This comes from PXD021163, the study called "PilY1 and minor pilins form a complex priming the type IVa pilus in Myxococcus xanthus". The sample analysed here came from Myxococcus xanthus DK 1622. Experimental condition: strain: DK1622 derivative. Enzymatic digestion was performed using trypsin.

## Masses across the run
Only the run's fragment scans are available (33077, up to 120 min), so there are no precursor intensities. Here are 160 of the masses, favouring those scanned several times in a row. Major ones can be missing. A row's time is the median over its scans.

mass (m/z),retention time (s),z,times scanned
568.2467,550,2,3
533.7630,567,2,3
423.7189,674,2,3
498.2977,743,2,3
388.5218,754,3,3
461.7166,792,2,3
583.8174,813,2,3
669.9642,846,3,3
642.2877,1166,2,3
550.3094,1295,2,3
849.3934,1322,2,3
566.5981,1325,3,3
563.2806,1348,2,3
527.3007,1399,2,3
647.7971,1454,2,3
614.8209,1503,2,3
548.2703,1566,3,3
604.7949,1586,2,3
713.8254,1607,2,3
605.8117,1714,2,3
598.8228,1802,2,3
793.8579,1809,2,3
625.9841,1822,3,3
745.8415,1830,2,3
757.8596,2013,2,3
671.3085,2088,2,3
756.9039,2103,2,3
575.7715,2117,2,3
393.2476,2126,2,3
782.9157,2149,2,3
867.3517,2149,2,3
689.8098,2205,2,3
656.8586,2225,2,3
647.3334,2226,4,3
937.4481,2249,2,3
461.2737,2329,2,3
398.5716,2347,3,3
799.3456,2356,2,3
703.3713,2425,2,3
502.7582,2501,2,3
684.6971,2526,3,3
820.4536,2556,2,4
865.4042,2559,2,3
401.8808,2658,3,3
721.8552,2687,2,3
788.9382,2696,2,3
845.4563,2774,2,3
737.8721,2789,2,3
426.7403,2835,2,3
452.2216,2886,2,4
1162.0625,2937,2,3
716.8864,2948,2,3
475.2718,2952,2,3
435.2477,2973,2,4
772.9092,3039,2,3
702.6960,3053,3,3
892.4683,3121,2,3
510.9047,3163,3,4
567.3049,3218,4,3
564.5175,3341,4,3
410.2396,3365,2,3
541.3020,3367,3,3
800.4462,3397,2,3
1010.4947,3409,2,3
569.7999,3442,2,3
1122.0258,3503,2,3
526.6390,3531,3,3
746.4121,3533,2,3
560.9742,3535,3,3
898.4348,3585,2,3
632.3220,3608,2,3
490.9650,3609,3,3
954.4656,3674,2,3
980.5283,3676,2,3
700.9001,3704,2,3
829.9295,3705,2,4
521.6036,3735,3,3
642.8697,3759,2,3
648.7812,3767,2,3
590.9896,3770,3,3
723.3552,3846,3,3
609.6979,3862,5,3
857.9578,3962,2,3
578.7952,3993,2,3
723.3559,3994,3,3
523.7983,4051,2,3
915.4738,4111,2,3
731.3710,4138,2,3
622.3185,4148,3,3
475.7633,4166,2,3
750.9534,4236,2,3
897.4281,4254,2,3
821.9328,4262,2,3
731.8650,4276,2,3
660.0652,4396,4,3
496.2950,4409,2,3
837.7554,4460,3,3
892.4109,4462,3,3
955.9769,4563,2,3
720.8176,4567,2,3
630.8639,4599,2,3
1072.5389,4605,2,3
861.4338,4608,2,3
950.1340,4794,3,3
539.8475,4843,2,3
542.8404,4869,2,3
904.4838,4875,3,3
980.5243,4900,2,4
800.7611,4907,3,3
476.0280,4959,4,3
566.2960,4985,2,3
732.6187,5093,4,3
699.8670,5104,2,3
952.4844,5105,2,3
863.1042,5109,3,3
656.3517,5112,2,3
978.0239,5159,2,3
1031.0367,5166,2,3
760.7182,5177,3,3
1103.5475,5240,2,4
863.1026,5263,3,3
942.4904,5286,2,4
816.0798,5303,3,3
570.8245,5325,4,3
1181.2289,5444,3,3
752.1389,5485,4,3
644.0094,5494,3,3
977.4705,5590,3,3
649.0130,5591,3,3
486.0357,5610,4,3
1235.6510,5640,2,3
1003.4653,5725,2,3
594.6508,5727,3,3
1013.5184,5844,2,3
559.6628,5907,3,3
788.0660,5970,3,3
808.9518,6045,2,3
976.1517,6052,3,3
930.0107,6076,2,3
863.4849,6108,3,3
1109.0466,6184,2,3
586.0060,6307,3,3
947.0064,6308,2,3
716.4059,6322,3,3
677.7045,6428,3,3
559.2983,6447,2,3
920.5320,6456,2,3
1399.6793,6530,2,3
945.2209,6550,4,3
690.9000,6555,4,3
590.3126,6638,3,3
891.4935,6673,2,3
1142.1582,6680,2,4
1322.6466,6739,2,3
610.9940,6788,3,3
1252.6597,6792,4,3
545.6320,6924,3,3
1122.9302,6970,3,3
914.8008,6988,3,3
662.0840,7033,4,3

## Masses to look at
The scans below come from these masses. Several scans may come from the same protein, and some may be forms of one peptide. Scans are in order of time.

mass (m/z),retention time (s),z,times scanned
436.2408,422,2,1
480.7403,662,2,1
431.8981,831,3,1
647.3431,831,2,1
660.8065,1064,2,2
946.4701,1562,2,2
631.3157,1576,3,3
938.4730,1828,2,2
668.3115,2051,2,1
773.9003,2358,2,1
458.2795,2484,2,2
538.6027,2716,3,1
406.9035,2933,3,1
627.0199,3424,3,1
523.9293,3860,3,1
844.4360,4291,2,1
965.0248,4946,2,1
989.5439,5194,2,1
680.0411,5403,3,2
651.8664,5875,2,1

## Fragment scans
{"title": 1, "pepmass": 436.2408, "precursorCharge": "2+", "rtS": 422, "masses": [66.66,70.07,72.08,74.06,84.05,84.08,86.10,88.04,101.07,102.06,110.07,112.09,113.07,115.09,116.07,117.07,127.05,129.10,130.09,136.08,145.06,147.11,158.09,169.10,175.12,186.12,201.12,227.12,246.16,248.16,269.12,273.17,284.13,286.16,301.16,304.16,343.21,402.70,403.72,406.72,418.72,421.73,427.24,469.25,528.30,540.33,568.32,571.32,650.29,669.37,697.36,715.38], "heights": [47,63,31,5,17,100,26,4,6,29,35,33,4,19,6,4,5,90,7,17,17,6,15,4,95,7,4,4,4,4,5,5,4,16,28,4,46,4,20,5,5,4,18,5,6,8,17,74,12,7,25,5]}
Peak identities: no assignments
Putative IDs: unknown

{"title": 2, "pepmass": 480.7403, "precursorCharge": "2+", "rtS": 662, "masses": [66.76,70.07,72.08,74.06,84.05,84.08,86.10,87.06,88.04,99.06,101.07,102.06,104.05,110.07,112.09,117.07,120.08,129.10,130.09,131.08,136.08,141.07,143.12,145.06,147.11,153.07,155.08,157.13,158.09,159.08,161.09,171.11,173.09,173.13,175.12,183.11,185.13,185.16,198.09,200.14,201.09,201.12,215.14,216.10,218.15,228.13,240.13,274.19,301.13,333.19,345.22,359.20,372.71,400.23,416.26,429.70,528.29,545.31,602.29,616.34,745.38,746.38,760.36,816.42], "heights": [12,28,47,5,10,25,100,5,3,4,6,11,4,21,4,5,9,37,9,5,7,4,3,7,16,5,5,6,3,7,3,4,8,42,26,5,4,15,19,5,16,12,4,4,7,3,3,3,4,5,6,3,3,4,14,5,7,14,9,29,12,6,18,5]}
Peak identities:
y1: 175.12
y2: 274.19
y3: 345.22
y4: 416.26
y6: 616.34
y7: 745.38
y8: 816.42
b2: 145.06
b3: 216.10
y1-17: 158.09
b3-18: 198.09
a2: 117.07
immonium V: 72.08
immonium E-18: 84.05
immonium E: 102.06
immonium R-17: 112.09
Putative IDs:
1) GSAEAEAAVR (99%)

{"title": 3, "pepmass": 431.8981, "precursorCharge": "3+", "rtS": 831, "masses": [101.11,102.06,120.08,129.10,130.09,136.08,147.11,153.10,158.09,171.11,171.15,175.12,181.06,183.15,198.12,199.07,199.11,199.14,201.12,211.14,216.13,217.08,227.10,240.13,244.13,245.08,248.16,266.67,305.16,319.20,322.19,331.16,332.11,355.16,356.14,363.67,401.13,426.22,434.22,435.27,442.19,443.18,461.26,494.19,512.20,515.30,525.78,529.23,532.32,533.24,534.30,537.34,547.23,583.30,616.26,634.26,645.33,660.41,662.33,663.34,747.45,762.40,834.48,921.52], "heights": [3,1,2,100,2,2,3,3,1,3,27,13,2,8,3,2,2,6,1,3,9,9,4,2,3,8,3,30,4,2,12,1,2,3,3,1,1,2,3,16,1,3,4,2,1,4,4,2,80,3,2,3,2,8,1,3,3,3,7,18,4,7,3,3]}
Peak identities:
y1: 175.12
y2: 322.19
y3: 435.27
y4: 532.32
y4^2: 266.67
y5: 660.41
y6: 747.45
y7: 834.48
y8: 921.52
y8^2: 461.26
y9^2: 525.78
y10^2: 583.30
b2: 244.13
b5: 547.23
b6: 634.26
y1-17: 158.09
y2-17: 305.16
y4-17: 515.30
b2-17: 227.10
b3-18: 355.16
b3-17: 356.14
b4-18: 442.19
b4-17: 443.18
b5-18: 529.23
b6-18: 616.26
a1: 101.11
a2: 216.13
parent-17^3: 426.22
internal PL-28: 183.15
internal ES-18: 199.07
internal PL: 211.14
internal ES: 217.08
internal DE: 245.08
internal DES: 332.11
immonium E: 102.06
immonium F: 120.08
Putative IDs:
1) KDESSSKPLFR (99%)

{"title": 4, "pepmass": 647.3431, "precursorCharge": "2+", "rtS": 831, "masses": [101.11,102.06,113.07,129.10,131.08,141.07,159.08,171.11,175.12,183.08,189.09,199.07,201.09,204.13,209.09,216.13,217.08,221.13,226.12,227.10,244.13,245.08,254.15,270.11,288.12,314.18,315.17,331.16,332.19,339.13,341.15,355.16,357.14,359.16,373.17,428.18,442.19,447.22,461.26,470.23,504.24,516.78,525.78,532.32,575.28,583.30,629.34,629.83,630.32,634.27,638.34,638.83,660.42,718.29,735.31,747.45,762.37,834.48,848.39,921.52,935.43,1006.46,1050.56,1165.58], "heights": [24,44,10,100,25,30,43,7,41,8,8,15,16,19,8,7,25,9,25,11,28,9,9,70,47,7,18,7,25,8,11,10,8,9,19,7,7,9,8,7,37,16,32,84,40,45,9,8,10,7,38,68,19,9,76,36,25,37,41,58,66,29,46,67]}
Same neutral mass as scan 3, at another charge and at about the same time. Shared peaks include that scan's y4, y5, y6, y7, y8, y8^2, y9^2 and y10^2.
Peak identities:
y1: 175.12
y4: 532.32
y5: 660.42
y6: 747.45
y7: 834.48
y8: 921.52
y8^2: 461.26
y9: 1050.56
y9^2: 525.78
y10: 1165.58
y10^2: 583.30
b2: 244.13
b3: 373.17
b6: 634.27
b7: 762.37
y9-18^2: 516.78
b2-18: 226.12
b2-17: 227.10
b3-18: 355.16
b4-18: 442.19
a1: 101.11
a2: 216.13
parent-18^2: 638.34
parent-17^2: 638.83
internal ES-28: 189.09
internal ES-18: 199.07
internal ES: 217.08
internal DE: 245.08
immonium E: 102.06
Putative IDs:
1) KDESSSKPLFR (99%)
Probable co-eluting peptide: ASEASLC(cam)AGDQGK [z=2] - b2 159.08, y2 204.13, b3 288.12, y3 332.19, b4 359.16, y4 447.22, y5 504.24, y6 575.28, y7 735.31, y8 848.39, y9 935.43, y10 1006.46

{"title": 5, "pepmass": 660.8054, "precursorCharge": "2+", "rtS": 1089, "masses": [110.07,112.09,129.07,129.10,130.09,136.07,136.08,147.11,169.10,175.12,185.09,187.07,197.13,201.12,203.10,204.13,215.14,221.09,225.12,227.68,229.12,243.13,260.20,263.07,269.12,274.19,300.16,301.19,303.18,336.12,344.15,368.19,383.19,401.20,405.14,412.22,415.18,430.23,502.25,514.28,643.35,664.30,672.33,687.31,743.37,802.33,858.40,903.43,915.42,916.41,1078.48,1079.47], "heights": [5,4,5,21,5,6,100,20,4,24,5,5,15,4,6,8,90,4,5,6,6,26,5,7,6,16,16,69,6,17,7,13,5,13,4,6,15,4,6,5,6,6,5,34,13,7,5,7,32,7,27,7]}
Peak identities:
y1: 147.11
y2: 204.13
y3: 301.19
y4: 430.23
y6: 672.33
y7: 743.37
y8: 858.40
y9: 915.42
y10: 1078.48
b2: 243.13
y1-18: 129.10
y1-17: 130.09
y4-18: 412.22
b2-18: 225.12
a2: 215.14
internal DA: 187.07
internal YG: 221.09
internal YGD: 336.12
immonium Y: 136.08
Putative IDs:
1) EIYGDANQEPGK (99%)

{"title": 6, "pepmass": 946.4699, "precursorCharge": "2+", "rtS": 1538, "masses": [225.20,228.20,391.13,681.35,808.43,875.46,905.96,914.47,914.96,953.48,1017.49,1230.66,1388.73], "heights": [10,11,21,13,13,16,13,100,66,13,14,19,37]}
Peak identities:
y7: 681.35
y9: 875.46
y13: 1230.66
y15: 1388.73
y17^2: 808.43
b3: 391.13
b10: 1017.49
b10-64: 953.48
parent-64^2: 914.47
Putative IDs:
1) M(ox)ENLGTAGARPPPPPGGEK (90%)

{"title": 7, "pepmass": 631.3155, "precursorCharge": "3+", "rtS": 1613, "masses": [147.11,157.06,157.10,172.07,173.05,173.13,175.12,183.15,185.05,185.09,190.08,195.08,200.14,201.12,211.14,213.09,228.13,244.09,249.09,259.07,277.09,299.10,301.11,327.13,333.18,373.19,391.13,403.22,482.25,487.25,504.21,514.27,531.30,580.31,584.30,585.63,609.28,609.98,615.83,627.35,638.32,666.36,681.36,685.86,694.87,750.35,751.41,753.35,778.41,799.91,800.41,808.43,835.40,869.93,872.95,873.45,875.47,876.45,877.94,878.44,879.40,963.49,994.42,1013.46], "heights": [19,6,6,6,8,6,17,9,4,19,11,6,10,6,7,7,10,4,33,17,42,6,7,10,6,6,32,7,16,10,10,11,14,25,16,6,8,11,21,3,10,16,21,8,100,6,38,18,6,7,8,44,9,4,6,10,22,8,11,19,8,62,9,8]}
Same neutral mass as scan 6, at another charge. Shared peaks include that scan's b3, y7, y9 and y17^2.
Peak identities:
y1: 147.11
y3: 333.18
y5: 487.25
y6: 584.30
y7: 681.36
y8: 778.41
y9: 875.47
y12^2: 580.31
y13^2: 615.83
y14^2: 666.36
y15^2: 694.87
y16^2: 751.41
y17^2: 808.43
y18^2: 872.95
b2: 277.09
b3: 391.13
b4: 504.21
y15-18^2: 685.86
b2-64: 213.09
b2-18: 259.07
b3-64: 327.13
a2: 249.09
parent-64^3: 609.98
internal NL-28: 200.14
internal NL: 228.13
internal EN: 244.09
y18^2 iso1: 873.45
Putative IDs:
1) M(ox)ENLGTAGARPPPPPGGEK (99%)

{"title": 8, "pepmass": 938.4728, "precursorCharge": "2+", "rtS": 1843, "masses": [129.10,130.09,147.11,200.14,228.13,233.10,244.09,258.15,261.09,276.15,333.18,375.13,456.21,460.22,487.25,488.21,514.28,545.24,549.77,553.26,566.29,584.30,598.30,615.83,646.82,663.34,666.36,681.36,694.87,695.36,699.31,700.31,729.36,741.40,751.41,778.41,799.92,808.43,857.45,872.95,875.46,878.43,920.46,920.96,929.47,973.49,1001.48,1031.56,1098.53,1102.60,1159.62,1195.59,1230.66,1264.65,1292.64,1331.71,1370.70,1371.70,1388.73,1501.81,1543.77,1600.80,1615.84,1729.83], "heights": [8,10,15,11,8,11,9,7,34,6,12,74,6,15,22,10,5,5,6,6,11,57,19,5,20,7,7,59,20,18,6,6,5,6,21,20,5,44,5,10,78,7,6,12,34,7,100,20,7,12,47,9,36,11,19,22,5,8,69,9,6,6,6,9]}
Compared with scan 7, the neutral mass is about 15.99 Da lighter. Shared peaks include scan 7's y8, y9, y13^2, y14^2, y15^2, y16^2, y17^2 and y18^2. Moved by the same mass: that scan's b2 to 261.09, b3 to 375.13.
Peak identities:
y1: 147.11
y2: 276.15
y3: 333.18
y5: 487.25
y6: 584.30
y7: 681.36
y8: 778.41
y9: 875.46
y10: 1031.56
y11: 1102.60
y12: 1159.62
y13: 1230.66
y13^2: 615.83
y14: 1331.71
y14^2: 666.36
y15: 1388.73
y15^2: 694.87
y16: 1501.81
y16^2: 751.41
y17^2: 808.43
y18^2: 872.95
b2: 261.09
b3: 375.13
b10: 1001.48
b11: 1098.53
b11^2: 549.77
b12: 1195.59
b12^2: 598.30
b13: 1292.64
b13^2: 646.82
b16: 1543.77
b17: 1600.80
b18: 1729.83
y1-18: 129.10
y1-17: 130.09
y2-18: 258.15
y6-18: 566.29
y7-18: 663.34
y9-18: 857.45
y17-17^2: 799.92
b7-18: 699.31
a2: 233.10
a10: 973.49
a13: 1264.65
parent-18^2: 929.47
internal NL-28: 200.14
internal NL: 228.13
internal EN: 244.09
Putative IDs:
1) MENLGTAGARPPPPPGGEK (99%)

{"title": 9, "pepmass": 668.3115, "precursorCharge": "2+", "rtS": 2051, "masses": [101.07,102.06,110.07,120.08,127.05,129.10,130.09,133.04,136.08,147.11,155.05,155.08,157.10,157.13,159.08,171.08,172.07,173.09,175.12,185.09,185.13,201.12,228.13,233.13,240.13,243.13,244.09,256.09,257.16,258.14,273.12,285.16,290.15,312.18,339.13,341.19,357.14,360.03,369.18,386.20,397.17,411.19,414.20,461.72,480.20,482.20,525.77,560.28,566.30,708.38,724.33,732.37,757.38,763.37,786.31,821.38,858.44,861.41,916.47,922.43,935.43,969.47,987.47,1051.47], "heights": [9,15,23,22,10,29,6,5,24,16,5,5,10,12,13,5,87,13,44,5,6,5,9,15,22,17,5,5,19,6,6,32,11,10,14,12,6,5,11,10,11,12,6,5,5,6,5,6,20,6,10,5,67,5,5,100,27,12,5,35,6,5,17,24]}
Peak identities:
y1: 175.12
y2: 290.15
y6: 724.33
y7: 821.38
y7^2: 411.19
y8: 922.43
y8^2: 461.72
y9: 1051.47
b2: 172.07
b3: 285.16
b4: 414.20
y2-17: 273.12
y7-64: 757.38
y8-64: 858.44
b2-17: 155.05
b4-17: 397.17
a3: 257.16
a4: 386.20
internal PS-28: 157.10
internal PS: 185.09
internal SL: 201.12
internal NL: 228.13
internal LE: 243.13
immonium E: 102.06
Putative IDs:
1) GNLETPSLSM(ox)DR (99%)

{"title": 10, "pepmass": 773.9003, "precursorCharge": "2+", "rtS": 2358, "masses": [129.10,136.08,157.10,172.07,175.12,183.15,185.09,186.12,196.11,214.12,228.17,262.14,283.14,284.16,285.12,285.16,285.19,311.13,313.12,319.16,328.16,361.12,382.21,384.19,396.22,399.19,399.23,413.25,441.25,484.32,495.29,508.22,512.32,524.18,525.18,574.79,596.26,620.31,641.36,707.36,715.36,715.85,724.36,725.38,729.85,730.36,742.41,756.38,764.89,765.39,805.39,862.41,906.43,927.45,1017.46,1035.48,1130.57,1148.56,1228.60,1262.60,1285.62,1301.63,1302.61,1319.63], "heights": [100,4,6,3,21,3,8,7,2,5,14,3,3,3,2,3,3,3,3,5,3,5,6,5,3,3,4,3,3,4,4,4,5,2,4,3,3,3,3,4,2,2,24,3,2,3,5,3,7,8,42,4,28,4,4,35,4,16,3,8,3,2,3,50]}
Peak identities:
y1: 175.12
y4: 508.22
y7: 805.39
y8: 906.43
y9: 1035.48
y10: 1148.56
y10^2: 574.79
y11: 1262.60
y12: 1319.63
y13^2: 724.36
b2: 228.17
b3: 285.19
b4: 399.23
b5: 512.32
b6: 641.36
b7: 742.41
y9-18: 1017.46
y12-18: 1301.63
y12-17: 1302.61
y13-18^2: 715.36
y13-17^2: 715.85
b4-17: 382.21
b5-17: 495.29
b7-17: 725.38
a5: 484.32
parent-18^2: 764.89
parent-17^2: 765.39
internal PS-28: 157.10
internal GN: 172.07
internal PS: 185.09
internal KG: 186.12
internal GNL: 285.16
internal KGNL: 413.25
Putative IDs:
1) VKGNLETPSLSMDR (99%)

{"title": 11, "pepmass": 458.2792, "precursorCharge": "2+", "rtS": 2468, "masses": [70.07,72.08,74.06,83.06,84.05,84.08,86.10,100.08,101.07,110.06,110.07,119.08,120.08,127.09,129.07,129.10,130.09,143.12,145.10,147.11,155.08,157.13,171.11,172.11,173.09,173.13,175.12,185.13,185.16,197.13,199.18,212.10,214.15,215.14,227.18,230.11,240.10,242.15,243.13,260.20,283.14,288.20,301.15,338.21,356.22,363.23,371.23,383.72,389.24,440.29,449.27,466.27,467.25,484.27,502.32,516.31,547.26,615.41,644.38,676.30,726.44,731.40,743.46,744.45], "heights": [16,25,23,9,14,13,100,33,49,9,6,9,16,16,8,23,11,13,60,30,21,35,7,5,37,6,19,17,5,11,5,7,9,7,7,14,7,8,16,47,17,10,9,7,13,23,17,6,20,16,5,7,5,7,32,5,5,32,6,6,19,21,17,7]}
Peak identities:
y1: 147.11
y2: 260.20
y3: 389.24
y4: 502.32
y5: 615.41
y6: 743.46
b2: 173.09
b3: 301.15
y1-18: 129.10
y1-17: 130.09
y3-18: 371.23
y6-17: 726.44
y6-18^2: 363.23
b2-18: 155.08
b3-18: 283.14
a2: 145.10
parent-18^2: 449.27
internal II-28: 199.18
internal TQ-18: 212.10
internal QI-28: 214.15
internal IE-28: 215.14
internal II: 227.18
internal TQ: 230.11
internal QI: 242.15
internal IE: 243.13
internal IIE-18: 338.21
internal IIE: 356.22
immonium T: 74.06
immonium E-18: 84.05
immonium K-17: 84.08
immonium L/I: 86.10
immonium Q: 101.07
Putative IDs:
1) ATQIIELK (99%)

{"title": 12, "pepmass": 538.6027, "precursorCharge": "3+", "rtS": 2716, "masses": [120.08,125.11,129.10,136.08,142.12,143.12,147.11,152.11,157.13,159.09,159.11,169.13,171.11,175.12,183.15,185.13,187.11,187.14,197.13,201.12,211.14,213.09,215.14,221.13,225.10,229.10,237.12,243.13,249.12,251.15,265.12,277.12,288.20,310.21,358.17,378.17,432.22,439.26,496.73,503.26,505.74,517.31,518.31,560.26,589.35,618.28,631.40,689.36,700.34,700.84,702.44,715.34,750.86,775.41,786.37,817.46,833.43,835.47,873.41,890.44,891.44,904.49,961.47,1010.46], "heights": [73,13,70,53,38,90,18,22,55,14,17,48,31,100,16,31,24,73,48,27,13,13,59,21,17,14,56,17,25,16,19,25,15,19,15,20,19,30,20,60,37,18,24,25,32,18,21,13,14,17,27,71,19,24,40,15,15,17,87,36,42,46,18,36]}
Peak identities:
y1: 175.12
y4: 432.22
y5: 503.26
y6: 618.28
y7: 715.34
y7^2: 358.17
y8: 786.37
y9: 873.41
y10: 1010.46
y10^2: 505.74
y13^2: 700.34
y14^2: 750.86
b2: 215.14
y10-18^2: 496.73
b2-18: 197.13
a2: 187.14
internal TFE: 378.17
immonium F: 120.08
y13^2 iso1: 700.84
Putative IDs:
1) LTFEIHSAPDAAGER (99%)

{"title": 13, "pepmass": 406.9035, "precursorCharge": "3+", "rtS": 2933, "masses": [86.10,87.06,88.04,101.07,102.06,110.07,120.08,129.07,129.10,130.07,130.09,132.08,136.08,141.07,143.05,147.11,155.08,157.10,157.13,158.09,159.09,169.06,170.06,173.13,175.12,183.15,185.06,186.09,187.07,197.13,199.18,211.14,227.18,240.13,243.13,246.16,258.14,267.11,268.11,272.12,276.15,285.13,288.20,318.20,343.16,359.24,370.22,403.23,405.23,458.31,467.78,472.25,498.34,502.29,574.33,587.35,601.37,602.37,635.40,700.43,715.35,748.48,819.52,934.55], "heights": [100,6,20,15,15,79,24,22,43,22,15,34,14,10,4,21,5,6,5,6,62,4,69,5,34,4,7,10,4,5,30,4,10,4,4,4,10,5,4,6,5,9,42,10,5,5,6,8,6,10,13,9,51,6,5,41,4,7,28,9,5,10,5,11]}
Peak identities:
y1: 175.12
y2: 288.20
y4: 498.34
y5: 635.40
y5^2: 318.20
y6: 748.48
y7: 819.52
y8: 934.55
y8^2: 467.78
y11^2: 574.33
b2: 129.07
b3: 186.09
a2: 101.07
a3: 158.09
internal GV-28: 129.10
internal GV: 157.10
internal PL-28: 183.15
internal DA: 187.07
internal PL: 211.14
internal GVD: 272.12
internal GVDA: 343.16
immonium L/I: 86.10
immonium D: 88.04
immonium H: 110.07
Putative IDs:
1) AGGVDALHPLLR (99%)
Probable co-eluting peptide: LLEVLAR [z=2] - b2 227.18, y2 246.16, y3 359.24, y4 458.31, y5 587.35, y6 700.43

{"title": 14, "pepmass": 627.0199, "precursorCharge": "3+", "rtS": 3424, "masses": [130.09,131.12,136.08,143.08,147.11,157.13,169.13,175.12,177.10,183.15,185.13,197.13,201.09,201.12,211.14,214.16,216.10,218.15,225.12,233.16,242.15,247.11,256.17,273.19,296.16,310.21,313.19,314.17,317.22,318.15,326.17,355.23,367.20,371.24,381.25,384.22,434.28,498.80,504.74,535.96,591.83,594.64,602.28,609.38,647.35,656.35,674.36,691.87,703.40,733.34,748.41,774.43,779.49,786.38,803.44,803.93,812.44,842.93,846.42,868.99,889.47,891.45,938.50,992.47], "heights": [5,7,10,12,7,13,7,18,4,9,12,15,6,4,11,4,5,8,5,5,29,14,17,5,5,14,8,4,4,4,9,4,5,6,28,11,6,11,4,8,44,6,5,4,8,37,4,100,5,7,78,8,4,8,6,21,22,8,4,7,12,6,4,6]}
Peak identities:
y1: 175.12
y3: 371.24
y8^2: 434.28
y9^2: 498.80
y11^2: 591.83
y12^2: 656.35
y13^2: 691.87
y14^2: 748.41
y15^2: 812.44
y16^2: 868.99
b2: 143.08
b3: 256.17
b4: 384.22
b16^2: 803.44
y5-17: 609.38
y7-17: 779.49
y12-18^2: 647.35
y15-17^2: 803.93
b4-17: 367.20
internal AL-28: 157.13
internal AL: 185.13
internal AE: 201.09
internal LQ-28: 214.16
internal LQ: 242.15
internal LAE-18: 296.16
internal ALQ: 313.19
internal LAE: 314.17
internal LQL: 355.23
Putative IDs:
1) AALQLAEGEEAAVVRPVR (99%)
Probable co-eluting peptide: VPLDFEYKDAGTEVVAK [z=3] - y1 147.11, b2 197.13, y2 218.15, b3 310.21, y3 317.22, y7 703.40, y8 774.43, y9 889.47

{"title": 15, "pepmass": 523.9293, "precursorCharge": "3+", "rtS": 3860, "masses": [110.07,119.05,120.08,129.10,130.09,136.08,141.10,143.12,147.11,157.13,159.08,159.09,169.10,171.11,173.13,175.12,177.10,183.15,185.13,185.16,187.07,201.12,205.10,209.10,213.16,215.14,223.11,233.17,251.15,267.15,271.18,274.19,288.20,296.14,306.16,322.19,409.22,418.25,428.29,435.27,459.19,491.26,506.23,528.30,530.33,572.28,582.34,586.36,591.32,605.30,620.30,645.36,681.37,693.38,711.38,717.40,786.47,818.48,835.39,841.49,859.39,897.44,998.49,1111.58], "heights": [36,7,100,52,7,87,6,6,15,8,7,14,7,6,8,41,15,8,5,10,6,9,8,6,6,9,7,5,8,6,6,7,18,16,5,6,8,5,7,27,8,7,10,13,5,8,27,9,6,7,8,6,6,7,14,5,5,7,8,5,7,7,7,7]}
Peak identities:
y1: 175.12
y2: 288.20
y3: 435.27
y4: 582.34
y5: 711.38
y7: 897.44
y8: 998.49
y9: 1111.58
b4: 459.19
b5: 572.28
b8: 859.39
y2-17: 271.18
y3-17: 418.25
y5-18: 693.38
a2: 223.11
internal SA: 159.08
internal GE: 187.07
internal AH: 209.10
internal LT: 215.14
internal HL: 251.15
internal SAH: 296.14
internal AHL: 322.19
internal SAHL: 409.22
immonium H: 110.07
immonium F: 120.08
immonium Y: 136.08
Putative IDs:
1) YSAHLTGEEFFLR (99%)

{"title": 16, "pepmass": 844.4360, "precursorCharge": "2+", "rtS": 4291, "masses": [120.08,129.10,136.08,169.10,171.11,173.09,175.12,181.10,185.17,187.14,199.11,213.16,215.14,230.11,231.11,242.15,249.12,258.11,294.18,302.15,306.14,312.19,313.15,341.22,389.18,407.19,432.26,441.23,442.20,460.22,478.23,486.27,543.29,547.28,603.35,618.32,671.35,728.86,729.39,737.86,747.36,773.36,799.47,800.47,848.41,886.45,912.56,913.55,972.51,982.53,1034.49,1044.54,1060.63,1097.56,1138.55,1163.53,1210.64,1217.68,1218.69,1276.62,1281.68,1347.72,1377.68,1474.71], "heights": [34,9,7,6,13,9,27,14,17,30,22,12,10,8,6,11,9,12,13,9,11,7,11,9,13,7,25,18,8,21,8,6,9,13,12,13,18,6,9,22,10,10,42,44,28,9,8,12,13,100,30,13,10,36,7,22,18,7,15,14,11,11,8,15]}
Peak identities:
y1: 175.12
y4: 486.27
y5: 543.29
y7: 671.35
y10: 982.53
y11: 1097.56
y12: 1210.64
y13: 1281.68
b3: 306.14
b4: 407.19
b5: 478.23
b4-18: 389.18
b5-18: 460.22
internal LGA: 242.15
immonium F: 120.08
Putative IDs:
1) SAFTALDPTLGAGPVDR (99%)
Probable co-eluting peptide: TLPTLEWTEADGTVR [z=2] - b2 215.14, b3 312.19, y4 432.26, y5 547.28, y6 618.32, y7 747.36, y8 848.41, y9 1034.49, y10 1163.53, y11 1276.62, y13 1474.71

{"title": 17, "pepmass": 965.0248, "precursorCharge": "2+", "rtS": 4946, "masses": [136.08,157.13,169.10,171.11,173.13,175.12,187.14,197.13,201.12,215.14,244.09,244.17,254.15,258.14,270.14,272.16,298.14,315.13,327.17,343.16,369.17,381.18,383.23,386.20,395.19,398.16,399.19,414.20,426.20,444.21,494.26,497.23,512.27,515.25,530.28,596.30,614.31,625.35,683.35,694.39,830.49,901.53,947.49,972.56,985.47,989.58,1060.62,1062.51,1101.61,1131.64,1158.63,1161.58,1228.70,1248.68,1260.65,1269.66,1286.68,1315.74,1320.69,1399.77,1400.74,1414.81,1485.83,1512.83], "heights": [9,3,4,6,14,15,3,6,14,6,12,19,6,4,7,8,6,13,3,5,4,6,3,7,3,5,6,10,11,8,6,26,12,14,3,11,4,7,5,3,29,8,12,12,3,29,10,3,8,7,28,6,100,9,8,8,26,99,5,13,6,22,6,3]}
Peak identities:
y1: 175.12
y6: 694.39
y9: 989.58
y10: 1060.62
y12: 1228.70
y13: 1315.74
y14: 1414.81
y15: 1485.83
b2: 201.12
b3: 272.16
b5: 444.21
b6: 515.25
b7: 614.31
y9-17: 972.56
b3-18: 254.15
b5-18: 426.20
b6-18: 497.23
b7-18: 596.30
a2: 173.13
a3: 244.17
internal PA: 169.10
internal VA: 171.11
internal TL-28: 187.14
internal PV: 197.13
internal TL: 215.14
internal AGD: 244.09
internal AVS: 258.14
internal AGDA: 315.13
internal SPAA: 327.17
internal VAGD: 343.16
Putative IDs:
1) TVAGDAVSPAAPVVFTLSAR (99%)
Probable co-eluting peptide: TGGLGANVVVDPVGGDIFDK [z=2] - b5 386.20, y10 1062.51, y11 1161.58, y12 1260.65

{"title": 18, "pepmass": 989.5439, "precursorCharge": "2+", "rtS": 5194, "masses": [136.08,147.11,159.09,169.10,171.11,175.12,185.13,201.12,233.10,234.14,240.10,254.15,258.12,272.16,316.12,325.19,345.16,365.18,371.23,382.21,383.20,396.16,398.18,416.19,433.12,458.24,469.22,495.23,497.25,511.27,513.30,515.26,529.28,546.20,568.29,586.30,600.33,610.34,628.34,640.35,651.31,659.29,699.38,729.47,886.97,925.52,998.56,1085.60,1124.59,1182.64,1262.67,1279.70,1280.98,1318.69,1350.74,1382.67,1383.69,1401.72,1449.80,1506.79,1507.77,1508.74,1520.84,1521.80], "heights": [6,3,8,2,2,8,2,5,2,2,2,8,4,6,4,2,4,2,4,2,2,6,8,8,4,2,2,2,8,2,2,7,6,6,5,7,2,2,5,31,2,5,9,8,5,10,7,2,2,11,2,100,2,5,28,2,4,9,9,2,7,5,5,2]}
Peak identities:
y1: 175.12
y6: 729.47
y9: 998.56
y10: 1085.60
y11: 1182.64
y12: 1279.70
y12^2: 640.35
y13: 1350.74
y14: 1449.80
y15: 1520.84
b2: 201.12
b3: 272.16
b4: 458.24
b5: 529.28
b6: 628.34
b7: 699.38
y12-17: 1262.67
b3-18: 254.15
b5-18: 511.27
b6-18: 610.34
internal AP: 169.10
internal AV: 171.11
internal AW: 258.12
internal SAW: 345.16
internal SAWA: 416.19
immonium W: 159.09
Putative IDs:
1) LSAWAVAPPSPGDITIQVR (99%)

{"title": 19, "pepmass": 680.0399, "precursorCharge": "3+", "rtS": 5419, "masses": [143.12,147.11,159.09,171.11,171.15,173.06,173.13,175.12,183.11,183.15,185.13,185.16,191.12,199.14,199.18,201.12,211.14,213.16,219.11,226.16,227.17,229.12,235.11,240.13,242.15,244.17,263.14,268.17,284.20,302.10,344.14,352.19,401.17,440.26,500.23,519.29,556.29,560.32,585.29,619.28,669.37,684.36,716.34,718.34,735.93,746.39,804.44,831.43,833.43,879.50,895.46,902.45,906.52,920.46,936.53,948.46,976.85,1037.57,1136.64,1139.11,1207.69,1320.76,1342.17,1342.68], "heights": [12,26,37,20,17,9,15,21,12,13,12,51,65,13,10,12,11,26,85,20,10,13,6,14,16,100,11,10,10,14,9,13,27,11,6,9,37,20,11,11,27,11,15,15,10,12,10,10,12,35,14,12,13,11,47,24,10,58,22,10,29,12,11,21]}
Peak identities:
y1: 147.11
y6: 556.29
y7: 669.37
y9: 879.50
y9^2: 440.26
y10: 936.53
y11: 1037.57
y11^2: 519.29
y12: 1136.64
y13: 1207.69
y14: 1320.76
b2: 219.11
b7: 718.34
b8: 831.43
y12-17^2: 560.32
a2: 191.12
internal AV-28: 143.12
internal AV: 171.11
internal GD: 173.06
internal VT-28: 173.13
internal VT-18: 183.11
internal PL-28: 183.15
internal IA: 185.13
internal VI-28: 185.16
internal LL-28: 199.18
internal VT: 201.12
internal PL: 211.14
internal VI: 213.16
internal LL: 227.17
internal EV: 229.12
internal GPL: 268.17
internal VIA: 284.20
internal GDE: 302.10
internal DEV: 344.14
internal VGDE: 401.17
Putative IDs:
1) FAVGDEVIAVTGPLLGGHASK (99%)

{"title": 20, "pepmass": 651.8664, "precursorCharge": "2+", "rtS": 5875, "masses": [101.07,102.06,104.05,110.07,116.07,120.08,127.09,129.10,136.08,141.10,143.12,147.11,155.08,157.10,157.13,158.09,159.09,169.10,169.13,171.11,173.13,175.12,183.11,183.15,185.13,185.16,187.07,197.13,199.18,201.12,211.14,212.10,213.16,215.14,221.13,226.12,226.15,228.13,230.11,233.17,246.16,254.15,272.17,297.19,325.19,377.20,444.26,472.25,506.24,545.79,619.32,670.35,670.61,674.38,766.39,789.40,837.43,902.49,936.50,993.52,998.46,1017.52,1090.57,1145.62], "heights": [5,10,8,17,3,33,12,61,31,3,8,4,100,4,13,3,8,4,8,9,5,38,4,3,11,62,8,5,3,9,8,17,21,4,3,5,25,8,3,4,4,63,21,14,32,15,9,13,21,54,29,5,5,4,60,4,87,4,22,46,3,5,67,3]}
Peak identities:
y1: 175.12
y2: 246.16
y3: 377.20
y4: 506.24
y5: 619.32
y6: 766.39
y7: 837.43
y8: 936.50
y9: 993.52
y10: 1090.57
y10^2: 545.79
b2: 213.16
y1-17: 158.09
a2: 185.16
internal PG-28: 127.09
internal GV-28: 129.10
internal VA-28: 143.12
internal PG: 155.08
internal GV: 157.10
internal VA: 171.11
internal LP-28: 183.15
internal LP: 211.14
internal GVA: 228.13
internal PGV: 254.15
internal PGVA: 325.19
internal PGVAF: 472.25
immonium E: 102.06
immonium M: 104.05
immonium F: 120.08
Putative IDs:
1) VLPGVAFLEMAR (99%)

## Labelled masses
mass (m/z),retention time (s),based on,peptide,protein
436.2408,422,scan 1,unknown,-
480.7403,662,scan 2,GSAEAEAAVR,Mixed type I polyketide synthase-peptide synthetase (Q1D5G0)
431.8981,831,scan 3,KDESSSKPLFR,Cell shape determination protein CcmA (Q1CVJ5)
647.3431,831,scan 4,KDESSSKPLFR,Cell shape determination protein CcmA (Q1CVJ5)
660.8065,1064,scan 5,EIYGDANQEPGK,Mixed type I polyketide synthase-peptide synthetase (Q1D5G0)
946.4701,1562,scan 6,M(ox)ENLGTAGARPPPPPGGEK,Cell shape determination protein CcmA (Q1CVJ5)
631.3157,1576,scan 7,M(ox)ENLGTAGARPPPPPGGEK,Cell shape determination protein CcmA (Q1CVJ5)
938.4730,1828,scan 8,MENLGTAGARPPPPPGGEK,Cell shape determination protein CcmA (Q1CVJ5)
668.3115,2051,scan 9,GNLETPSLSM(ox)DR,Cell shape determination protein CcmA (Q1CVJ5)
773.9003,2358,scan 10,VKGNLETPSLSMDR,Cell shape determination protein CcmA (Q1CVJ5)
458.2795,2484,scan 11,ATQIIELK,Cell shape determination protein CcmA (Q1CVJ5)
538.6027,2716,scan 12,LTFEIHSAPDAAGER,Mixed type I polyketide synthase-peptide synthetase (Q1D5G0)
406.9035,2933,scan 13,AGGVDALHPLLR,Mixed type I polyketide synthase-peptide synthetase (Q1D5G0)
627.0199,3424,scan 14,AALQLAEGEEAAVVRPVR,Mixed type I polyketide synthase-peptide synthetase (Q1D5G0)
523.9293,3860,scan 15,YSAHLTGEEFFLR,Mixed type I polyketide synthase-peptide synthetase (Q1D5G0)
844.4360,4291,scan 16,SAFTALDPTLGAGPVDR,Mixed type I polyketide synthase-peptide synthetase (Q1D5G0)
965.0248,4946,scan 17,TVAGDAVSPAAPVVFTLSAR,Mixed type I polyketide synthase-peptide synthetase (Q1D5G0)
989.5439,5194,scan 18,LSAWAVAPPSPGDITIQVR,Mixed type I polyketide synthase-peptide synthetase (Q1D5G0)
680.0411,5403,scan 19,FAVGDEVIAVTGPLLGGHASK,Mixed type I polyketide synthase-peptide synthetase (Q1D5G0)
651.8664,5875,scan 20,VLPGVAFLEMAR,Mixed type I polyketide synthase-peptide synthetase (Q1D5G0)

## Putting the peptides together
- Scans 2, 5, 12, 13, 14, 15, 16, 17, 18, 19 and 20: 11 peptides of Mixed type I polyketide synthase-peptide synthetase (MXAN_3933, Q1D5G0). These scans cover residues 96-114, 158-178, 881-900, 1155-1169, 2540-2551, 2595-2612, 3033-3044, 3312-3328, 3630-3642, 3651-3662 and 5048-5057 of its 5150 residues.
- Scans 3, 4, 6, 7, 8, 9, 10 and 11: 5 peptides of Cell shape determination protein CcmA (MXAN_7475, Q1CVJ5). These scans cover residues 8-18, 96-103, 108-121 and 131-149 of its 150 residues.